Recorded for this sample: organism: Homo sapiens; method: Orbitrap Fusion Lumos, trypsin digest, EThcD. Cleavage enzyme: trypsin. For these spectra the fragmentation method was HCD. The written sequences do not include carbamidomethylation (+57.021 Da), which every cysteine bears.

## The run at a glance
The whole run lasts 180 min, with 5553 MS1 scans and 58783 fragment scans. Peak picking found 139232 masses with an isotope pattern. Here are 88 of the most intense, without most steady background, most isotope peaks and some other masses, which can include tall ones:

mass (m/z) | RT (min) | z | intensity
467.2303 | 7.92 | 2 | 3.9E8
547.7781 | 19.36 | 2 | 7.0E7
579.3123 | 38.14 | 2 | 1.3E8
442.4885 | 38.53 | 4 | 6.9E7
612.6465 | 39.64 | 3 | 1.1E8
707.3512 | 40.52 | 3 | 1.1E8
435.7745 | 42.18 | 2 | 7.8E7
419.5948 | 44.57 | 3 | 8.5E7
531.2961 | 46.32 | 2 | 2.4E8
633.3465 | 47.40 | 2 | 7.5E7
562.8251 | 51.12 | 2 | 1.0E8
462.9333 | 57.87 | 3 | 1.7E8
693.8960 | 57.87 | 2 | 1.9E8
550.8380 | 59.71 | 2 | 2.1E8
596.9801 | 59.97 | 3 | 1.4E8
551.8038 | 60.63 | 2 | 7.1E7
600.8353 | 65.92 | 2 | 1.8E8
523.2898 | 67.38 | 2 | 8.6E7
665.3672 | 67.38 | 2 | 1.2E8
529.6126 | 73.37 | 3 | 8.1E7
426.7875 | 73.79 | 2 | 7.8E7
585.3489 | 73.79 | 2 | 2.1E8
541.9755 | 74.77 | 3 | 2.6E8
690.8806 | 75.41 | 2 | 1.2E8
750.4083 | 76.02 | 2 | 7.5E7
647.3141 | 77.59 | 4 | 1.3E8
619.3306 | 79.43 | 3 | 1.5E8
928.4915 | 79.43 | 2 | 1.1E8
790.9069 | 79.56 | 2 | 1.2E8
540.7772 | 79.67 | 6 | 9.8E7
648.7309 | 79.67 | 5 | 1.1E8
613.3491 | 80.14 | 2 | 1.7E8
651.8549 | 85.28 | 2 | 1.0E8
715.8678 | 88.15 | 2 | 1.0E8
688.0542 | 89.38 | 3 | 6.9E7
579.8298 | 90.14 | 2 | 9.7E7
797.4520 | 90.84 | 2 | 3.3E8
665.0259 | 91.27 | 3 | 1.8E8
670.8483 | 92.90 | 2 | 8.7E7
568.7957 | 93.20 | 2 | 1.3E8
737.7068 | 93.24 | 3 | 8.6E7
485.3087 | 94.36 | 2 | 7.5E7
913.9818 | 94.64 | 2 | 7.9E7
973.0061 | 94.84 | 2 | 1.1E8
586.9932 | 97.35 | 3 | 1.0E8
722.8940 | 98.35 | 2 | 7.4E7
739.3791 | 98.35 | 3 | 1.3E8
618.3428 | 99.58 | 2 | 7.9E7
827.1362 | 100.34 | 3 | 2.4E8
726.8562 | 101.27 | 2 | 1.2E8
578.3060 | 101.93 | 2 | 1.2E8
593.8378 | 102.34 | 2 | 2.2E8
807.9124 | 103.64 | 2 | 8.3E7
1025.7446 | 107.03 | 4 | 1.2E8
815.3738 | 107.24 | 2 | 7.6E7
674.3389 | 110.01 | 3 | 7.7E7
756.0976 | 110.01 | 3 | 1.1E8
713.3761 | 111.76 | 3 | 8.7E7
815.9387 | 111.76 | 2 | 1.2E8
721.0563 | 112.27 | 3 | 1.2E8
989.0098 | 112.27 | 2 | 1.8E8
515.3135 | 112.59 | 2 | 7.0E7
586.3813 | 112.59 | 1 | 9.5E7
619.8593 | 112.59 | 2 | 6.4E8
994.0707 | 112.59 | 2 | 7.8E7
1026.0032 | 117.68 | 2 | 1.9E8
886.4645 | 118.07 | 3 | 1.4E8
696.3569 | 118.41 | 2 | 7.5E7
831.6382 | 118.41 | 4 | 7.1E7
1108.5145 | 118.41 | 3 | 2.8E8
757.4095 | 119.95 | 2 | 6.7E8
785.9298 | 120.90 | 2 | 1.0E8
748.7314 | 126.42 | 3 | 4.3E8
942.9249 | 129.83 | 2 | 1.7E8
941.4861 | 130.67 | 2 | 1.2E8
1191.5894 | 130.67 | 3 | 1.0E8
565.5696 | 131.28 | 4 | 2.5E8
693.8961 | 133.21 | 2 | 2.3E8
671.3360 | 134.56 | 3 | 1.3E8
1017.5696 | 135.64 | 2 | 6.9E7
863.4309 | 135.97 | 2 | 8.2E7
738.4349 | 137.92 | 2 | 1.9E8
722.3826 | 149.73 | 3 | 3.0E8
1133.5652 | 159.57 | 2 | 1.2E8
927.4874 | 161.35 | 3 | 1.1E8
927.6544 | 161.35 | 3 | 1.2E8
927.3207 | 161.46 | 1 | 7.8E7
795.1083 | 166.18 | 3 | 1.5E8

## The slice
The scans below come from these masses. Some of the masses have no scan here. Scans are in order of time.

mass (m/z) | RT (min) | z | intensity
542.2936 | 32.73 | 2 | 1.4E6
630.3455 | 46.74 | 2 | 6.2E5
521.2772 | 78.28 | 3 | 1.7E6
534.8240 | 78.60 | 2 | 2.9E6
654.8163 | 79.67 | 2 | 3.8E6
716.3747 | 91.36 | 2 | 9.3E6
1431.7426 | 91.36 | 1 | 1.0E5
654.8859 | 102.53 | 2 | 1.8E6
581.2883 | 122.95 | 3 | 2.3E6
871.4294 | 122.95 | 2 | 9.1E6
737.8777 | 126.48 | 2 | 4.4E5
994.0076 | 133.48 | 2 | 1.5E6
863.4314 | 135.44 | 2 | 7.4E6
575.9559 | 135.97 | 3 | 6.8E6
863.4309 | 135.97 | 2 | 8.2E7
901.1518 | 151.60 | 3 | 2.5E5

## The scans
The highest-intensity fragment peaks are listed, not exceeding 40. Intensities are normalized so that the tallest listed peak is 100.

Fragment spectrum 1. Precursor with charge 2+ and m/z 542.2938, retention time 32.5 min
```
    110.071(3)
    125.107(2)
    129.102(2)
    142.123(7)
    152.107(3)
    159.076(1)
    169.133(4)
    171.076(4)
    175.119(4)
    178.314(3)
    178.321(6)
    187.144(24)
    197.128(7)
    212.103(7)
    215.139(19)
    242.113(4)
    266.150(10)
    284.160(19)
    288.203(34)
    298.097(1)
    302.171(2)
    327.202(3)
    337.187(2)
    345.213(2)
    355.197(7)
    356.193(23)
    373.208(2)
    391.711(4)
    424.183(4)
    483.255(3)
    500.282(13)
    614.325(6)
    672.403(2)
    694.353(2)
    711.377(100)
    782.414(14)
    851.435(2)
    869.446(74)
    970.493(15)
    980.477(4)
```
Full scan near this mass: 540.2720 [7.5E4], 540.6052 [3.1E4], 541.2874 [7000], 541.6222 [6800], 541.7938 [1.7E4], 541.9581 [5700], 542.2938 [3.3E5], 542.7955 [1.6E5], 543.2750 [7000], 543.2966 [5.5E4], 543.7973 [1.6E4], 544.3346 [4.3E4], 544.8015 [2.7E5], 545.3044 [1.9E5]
Matches:
  LTSAPNPDLR | high
Ions assigned:
711.377  y6
869.446  y8
288.203  y2
187.144  a2
356.193  y6(2+)
215.139  b2
284.160  b3-H2O
970.493  y9
782.414  y7
500.282  y4
197.128  b2-H2O
355.197  b4-H2O
212.103  internal PN
614.325  y5
175.119  y1
424.183  internal PNPD
391.711  y7(2+)
483.255  y4-NH3
302.171  b3
694.353  y6-NH3
345.213  a4
373.208  b4
851.435  y8-H2O
159.076  internal SA

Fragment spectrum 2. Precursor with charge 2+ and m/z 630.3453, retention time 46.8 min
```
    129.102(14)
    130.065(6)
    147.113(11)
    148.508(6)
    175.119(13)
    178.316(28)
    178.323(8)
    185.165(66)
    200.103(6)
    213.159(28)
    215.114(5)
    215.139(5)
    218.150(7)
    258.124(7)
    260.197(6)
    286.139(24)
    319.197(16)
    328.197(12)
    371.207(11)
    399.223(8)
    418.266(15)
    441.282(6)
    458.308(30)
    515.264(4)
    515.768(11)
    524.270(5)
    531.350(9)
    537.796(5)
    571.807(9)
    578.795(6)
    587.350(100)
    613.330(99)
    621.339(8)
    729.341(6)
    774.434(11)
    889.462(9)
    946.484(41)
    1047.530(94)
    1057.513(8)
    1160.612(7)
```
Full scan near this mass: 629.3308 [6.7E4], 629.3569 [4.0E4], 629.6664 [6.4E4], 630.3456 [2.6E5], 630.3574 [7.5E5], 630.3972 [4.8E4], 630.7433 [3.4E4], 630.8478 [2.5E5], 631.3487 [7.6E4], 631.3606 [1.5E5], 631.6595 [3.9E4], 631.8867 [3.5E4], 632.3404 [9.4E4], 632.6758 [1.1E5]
Matches:
  VLTGDNELVTAK | high
Ions assigned:
1047.530  y10
185.165  a2
946.484  y9
213.159  b2
319.197  y3
418.266  y4
129.102  y1-H2O
147.113  y1
774.434  y7
531.350  y5
571.807  y11-H2O(2+)
889.462  y8
621.339  precursor-H2O(2+)
218.150  y2
1160.612  y11
729.341  b7
524.270  y10(2+)
215.139  internal LT
515.264  y10-H2O(2+)

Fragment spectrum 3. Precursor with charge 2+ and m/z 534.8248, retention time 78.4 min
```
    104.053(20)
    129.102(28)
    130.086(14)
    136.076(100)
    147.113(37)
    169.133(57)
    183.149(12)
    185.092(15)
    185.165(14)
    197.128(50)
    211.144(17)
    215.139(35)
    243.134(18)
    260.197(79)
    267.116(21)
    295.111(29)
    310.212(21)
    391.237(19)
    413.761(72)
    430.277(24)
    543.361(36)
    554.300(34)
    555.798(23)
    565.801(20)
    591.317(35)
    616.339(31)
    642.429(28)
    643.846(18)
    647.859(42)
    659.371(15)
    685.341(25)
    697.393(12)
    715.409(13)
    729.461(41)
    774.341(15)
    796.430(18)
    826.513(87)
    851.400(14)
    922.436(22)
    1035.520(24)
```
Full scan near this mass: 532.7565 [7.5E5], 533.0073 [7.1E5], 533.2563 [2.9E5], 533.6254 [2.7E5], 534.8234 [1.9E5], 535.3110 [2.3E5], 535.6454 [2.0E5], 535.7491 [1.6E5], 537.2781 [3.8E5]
Matches:
  LEPSVIAALR | fairly high
Ions assigned:
826.513  y8
413.761  y8(2+)
729.461  y7
543.361  y5
215.139  a2
642.429  y6
430.277  y4
243.134  b2

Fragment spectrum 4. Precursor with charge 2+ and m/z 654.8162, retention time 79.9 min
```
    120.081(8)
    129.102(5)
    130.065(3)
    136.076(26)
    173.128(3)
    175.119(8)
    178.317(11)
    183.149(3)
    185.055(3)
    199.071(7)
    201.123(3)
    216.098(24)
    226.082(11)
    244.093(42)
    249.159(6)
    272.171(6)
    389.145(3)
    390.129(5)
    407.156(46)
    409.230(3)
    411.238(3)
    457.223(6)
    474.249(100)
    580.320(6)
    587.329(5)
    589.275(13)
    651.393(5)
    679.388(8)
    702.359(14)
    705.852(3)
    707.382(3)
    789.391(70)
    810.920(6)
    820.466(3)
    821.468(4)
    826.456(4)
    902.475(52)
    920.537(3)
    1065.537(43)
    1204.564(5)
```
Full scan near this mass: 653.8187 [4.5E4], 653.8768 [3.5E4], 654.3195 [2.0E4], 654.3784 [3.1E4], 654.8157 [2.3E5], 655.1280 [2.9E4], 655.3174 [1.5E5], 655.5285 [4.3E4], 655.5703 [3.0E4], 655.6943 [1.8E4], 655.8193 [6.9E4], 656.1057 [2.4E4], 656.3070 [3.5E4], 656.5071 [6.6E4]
Matches:
  NEYLSLDPAMR | high
Ions assigned:
474.249  y4
789.391  y7
902.475  y8
407.156  b3
1065.537  y9
244.093  b2
136.076  Imm-Y
216.098  a2
702.359  y6
589.275  y5
226.082  b2-H2O
175.119  y1
457.223  y4-NH3
390.129  b3-NH3
201.123  internal LS
389.145  b3-H2O
173.128  internal LS-CO

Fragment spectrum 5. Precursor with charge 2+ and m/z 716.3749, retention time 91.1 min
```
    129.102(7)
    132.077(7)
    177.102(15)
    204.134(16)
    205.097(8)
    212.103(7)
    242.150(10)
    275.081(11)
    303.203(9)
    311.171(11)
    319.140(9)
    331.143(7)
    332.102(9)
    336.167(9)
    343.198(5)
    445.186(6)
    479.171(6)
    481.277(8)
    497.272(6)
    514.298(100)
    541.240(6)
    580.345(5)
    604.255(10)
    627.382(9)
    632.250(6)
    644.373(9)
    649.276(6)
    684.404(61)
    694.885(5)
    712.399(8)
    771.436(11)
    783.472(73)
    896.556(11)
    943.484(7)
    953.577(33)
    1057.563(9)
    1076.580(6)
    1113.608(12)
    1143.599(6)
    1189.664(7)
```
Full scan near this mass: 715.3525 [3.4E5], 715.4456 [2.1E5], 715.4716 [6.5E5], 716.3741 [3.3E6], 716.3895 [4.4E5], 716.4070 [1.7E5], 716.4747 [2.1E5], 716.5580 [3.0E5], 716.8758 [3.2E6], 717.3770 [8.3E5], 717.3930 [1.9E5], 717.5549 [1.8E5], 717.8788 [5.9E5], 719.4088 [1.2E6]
Matches:
  GFNCGIVGLPNVGK | high
Ions assigned:
514.298  y5
783.472  y8
684.404  y7
953.577  y10
204.134  y2
177.102  a2
1113.608  y11
896.556  y9
275.081  internal NC
311.171  internal PNV
332.102  internal NCG
627.382  y6
303.203  y3
319.140  b3
205.097  b2
129.102  y1-H2O
212.103  internal PN
331.143  internal CGI
445.186  internal NCGI
497.272  y5-NH3
479.171  b4
632.250  b6-NH3
649.276  b6

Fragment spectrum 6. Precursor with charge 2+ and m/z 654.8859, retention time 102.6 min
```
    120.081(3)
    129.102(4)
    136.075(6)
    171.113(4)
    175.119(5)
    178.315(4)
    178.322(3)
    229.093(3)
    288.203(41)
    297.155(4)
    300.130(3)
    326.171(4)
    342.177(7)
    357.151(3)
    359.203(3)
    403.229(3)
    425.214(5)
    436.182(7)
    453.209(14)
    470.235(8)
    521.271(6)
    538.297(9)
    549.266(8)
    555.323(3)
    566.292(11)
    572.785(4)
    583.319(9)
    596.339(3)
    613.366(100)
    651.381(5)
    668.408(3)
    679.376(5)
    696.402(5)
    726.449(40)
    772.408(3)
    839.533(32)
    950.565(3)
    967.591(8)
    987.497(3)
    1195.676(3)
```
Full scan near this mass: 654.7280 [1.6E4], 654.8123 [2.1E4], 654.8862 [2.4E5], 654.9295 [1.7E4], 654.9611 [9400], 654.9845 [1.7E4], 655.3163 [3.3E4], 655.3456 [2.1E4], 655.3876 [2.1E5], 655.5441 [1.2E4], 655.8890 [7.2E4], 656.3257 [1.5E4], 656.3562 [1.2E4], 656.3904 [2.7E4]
Matches:
  LGGNQLIPLDIR | high
Ions assigned:
613.366  y5
288.203  y2
726.449  y6
839.533  y7
453.209  b5-NH3
566.292  b6-NH3
583.319  b6
967.591  y8
470.235  b5
342.177  b4
175.119  y1
679.376  b7-NH3
696.402  b7
326.171  internal PLD
171.113  b2
357.151  internal GGNQ
596.339  y5-NH3
555.323  a6
950.565  y8-NH3
1195.676  y11
229.093  internal GGN
300.130  internal GNQ
403.229  y3
668.408  a7

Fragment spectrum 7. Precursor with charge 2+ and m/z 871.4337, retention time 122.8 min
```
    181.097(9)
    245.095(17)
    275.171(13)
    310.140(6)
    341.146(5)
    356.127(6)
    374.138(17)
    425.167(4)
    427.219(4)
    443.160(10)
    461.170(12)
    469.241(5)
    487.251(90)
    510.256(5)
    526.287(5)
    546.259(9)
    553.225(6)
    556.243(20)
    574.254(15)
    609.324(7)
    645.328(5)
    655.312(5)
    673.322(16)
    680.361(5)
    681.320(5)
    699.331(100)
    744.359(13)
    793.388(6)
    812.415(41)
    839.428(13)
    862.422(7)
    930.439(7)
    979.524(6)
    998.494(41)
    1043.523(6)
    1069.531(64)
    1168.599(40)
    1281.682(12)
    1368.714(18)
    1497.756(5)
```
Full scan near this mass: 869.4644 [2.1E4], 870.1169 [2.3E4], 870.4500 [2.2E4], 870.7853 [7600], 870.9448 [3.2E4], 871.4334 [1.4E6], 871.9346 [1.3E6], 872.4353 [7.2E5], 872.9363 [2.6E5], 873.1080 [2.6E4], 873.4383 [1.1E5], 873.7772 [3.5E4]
Matches:
  M[Oxidation]PESLVAWLPDPDGAK | fairly high
Ions assigned:
699.331  y7
487.251  y5
1069.531  y10
998.494  y9
812.415  y8
1168.599  y11
556.243  b5-H2O
1368.714  y13
245.095  b2
374.138  b3
673.322  b6
574.254  b5
839.428  precursor-CH4SO(2+)
275.171  y3
744.359  b7
461.170  b4
1281.682  y12
443.160  b4-H2O
546.259  a5
181.097  b2-CH4SO
930.439  b8
862.422  precursor-H2O(2+)
609.324  b6-CH4SO
310.140  b3-CH4SO
553.225  internal PDPDGA
979.524  b9-CH4SO
1043.523  b9
356.127  b3-H2O
526.287  internal PESLV
469.241  y5-H2O
645.328  a6
680.361  b7-CH4SO
681.320  y7-H2O
341.146  internal PDGA
510.256  b5-CH4SO
655.312  b6-H2O
1497.756  y14
425.167  internal PDPD
427.219  internal PESL

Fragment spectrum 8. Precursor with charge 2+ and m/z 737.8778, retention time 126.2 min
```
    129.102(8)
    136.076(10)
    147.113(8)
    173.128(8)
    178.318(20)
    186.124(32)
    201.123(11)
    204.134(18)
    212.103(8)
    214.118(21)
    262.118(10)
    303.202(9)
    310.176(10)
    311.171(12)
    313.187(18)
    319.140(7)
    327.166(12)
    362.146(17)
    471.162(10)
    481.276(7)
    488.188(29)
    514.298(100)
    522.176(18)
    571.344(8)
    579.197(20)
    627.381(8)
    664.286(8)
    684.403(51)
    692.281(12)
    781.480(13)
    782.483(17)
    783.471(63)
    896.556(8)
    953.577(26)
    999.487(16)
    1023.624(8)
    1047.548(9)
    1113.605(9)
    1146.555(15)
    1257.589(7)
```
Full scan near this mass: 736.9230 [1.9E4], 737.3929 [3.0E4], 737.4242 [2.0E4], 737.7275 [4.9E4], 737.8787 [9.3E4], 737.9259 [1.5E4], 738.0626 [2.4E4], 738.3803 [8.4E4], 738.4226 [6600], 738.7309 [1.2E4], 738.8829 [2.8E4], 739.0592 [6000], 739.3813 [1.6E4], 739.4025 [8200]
Compared with scan 5, this peptide measures about 43.01 Da heavier. Shared peaks include that scan's y3, y5, y6, y7, y8, y9, y10 and y11. Shifted by that mass: scan 5's b3 to 362.146, b4 to 522.176, b6 to 692.281.
Matches:
  [Carbamyl]-GFNCGIVGLPNVGK | fairly high
Ions assigned:
514.298  y5
783.471  y8
684.403  y7
186.124  y2-H2O
953.577  y10
214.118  internal NV
579.197  b5
522.176  b4
204.134  y2
362.146  b3
692.281  b6
311.171  internal PNV
262.118  internal FN
1113.605  y11
303.202  y3
627.381  y6
129.102  y1-H2O
212.103  internal PN
896.556  y9
147.113  y1
664.286  a6

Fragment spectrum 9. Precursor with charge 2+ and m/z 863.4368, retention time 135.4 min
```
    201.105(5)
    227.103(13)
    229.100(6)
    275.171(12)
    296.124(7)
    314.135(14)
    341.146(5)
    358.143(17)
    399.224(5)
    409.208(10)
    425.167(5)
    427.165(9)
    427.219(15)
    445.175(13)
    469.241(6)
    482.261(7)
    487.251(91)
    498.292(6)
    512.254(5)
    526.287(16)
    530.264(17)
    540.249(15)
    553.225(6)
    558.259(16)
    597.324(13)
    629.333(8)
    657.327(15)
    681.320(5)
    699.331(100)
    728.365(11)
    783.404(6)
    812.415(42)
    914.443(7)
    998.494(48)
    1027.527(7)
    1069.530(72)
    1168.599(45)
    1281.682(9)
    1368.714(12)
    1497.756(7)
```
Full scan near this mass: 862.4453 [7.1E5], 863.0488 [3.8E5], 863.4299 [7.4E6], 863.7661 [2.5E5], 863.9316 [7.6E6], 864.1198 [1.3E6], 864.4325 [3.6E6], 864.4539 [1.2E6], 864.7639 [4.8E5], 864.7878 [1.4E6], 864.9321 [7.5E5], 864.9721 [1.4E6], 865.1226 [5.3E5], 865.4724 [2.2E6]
Compared with scan 7, this peptide measures about 15.99 Da lighter. The peaks in common include that scan's y7, y8, y9, y10, y11, y12, y13 and y14. Moved by the same mass: scan 7's b2 to 229.100, b3 to 358.143, b4 to 445.175, b5 to 558.259, b6 to 657.327.
Matches:
  MPESLVAWLPDPDGAK | fairly high
Ions assigned:
699.331  y7
487.251  y5
1069.530  y10
998.494  y9
1168.599  y11
812.415  y8
358.143  b3
530.264  a5
558.259  b5
526.287  internal PESLV
540.249  b5-H2O
427.219  internal PESL
657.327  b6
314.135  internal PES
445.175  b4
597.324  internal PESLVA
227.103  internal PE
1368.714  y13
275.171  y3
728.365  b7
1281.682  y12
427.165  b4-H2O
629.333  a6
296.124  internal PES-H2O
914.443  b8
1497.756  y14
1027.527  b9
229.100  b2
469.241  y5-H2O
553.225  internal PDPDGA
512.254  internal WLPD
681.320  y7-H2O
425.167  internal PDPD
341.146  internal PDGA
201.105  a2

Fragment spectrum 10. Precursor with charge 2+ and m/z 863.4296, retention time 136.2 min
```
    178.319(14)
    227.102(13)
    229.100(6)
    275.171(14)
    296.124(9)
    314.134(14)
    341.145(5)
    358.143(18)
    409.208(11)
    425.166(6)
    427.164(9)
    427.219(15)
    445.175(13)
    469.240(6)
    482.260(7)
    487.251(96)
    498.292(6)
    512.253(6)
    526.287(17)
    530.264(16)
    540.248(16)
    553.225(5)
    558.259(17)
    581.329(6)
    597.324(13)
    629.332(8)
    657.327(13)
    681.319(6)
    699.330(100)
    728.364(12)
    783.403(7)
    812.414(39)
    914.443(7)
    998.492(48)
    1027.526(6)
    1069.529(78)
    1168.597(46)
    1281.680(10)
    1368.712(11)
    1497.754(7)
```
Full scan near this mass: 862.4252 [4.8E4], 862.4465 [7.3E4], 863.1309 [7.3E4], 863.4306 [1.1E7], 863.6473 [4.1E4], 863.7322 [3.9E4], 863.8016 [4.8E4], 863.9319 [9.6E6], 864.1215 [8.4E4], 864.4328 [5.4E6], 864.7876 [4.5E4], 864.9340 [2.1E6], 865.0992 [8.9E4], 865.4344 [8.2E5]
The same precursor as scan 9. The peaks in common include that scan's y7, y8, y9, y10, y11, y12, y13 and y14.
Matches:
  MPESLVAWLPDPDGAK | high
Ions assigned:
699.330  y7
487.251  y5
1069.529  y10
998.492  y9
1168.597  y11
812.414  y8
358.143  b3
558.259  b5
526.287  internal PESLV
540.248  b5-H2O
530.264  a5
427.219  internal PESL
314.134  internal PES
275.171  y3
597.324  internal PESLVA
227.102  internal PE
657.327  b6
445.175  b4
728.364  b7
1368.712  y13
1281.680  y12
427.164  b4-H2O
296.124  internal PES-H2O
629.332  a6
914.443  b8
1497.754  y14
1027.526  b9
425.166  internal PDPD
469.240  y5-H2O
512.253  internal WLPD
681.319  y7-H2O
229.100  b2
341.145  internal PDGA
553.225  internal PDPDGA

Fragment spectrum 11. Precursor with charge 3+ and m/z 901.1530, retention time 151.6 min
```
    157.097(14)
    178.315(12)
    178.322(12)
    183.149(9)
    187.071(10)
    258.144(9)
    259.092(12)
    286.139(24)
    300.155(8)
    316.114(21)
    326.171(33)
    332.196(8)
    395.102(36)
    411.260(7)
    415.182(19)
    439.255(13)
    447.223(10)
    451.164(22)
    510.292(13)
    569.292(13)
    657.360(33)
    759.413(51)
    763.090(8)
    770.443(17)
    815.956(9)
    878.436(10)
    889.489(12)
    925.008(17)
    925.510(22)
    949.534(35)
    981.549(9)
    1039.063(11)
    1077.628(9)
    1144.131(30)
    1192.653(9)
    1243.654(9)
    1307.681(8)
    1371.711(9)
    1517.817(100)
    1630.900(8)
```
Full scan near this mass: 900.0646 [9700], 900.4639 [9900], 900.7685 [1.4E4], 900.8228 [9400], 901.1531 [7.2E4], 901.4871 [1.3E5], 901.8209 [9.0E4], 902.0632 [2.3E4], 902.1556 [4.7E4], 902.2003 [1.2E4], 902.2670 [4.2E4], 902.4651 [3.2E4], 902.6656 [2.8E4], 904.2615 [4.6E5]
Matches:
  VGEEPLDIAFIPLDDKPTYSLLQK | high
Ions assigned:
1517.817  y13
759.413  y13(2+)
949.534  y8
657.360  internal PLDIAF
326.171  internal PLD
1144.131  y20(2+)
286.139  b3
925.510  y16(2+) 13C
316.114  internal GEE
415.182  b4
925.008  y16(2+)
157.097  b2
569.292  internal PLDDK
439.255  internal PLDI
510.292  internal PLDIA
889.489  y15(2+)
259.092  internal EE
1039.063  y18(2+)
447.223  internal DIAF
187.071  internal GE
815.956  y14(2+)
1192.653  y10
1077.628  y9
258.144  a3
981.549  y17(2+)
1630.900  y14
332.196  internal IAF
300.155  internal DIA
1307.681  y11

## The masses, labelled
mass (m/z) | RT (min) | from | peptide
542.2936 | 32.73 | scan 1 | LTSAPNPDLR
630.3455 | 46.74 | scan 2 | VLTGDNELVTAK
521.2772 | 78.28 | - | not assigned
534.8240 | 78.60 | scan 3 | LEPSVIAALR
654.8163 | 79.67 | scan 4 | NEYLSLDPAMR
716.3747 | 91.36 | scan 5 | GFNCGIVGLPNVGK
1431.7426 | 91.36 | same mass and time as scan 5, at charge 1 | GFNCGIVGLPNVGK
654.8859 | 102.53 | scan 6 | LGGNQLIPLDIR
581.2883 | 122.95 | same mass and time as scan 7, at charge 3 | M[Oxidation]PESLVAWLPDPDGAK
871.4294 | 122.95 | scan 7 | M[Oxidation]PESLVAWLPDPDGAK
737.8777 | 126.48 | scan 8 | [Carbamyl]-GFNCGIVGLPNVGK
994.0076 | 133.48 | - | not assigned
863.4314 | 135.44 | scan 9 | MPESLVAWLPDPDGAK
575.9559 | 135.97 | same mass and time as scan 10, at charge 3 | MPESLVAWLPDPDGAK
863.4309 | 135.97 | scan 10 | MPESLVAWLPDPDGAK
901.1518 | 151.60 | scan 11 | VGEEPLDIAFIPLDDKPTYSLLQK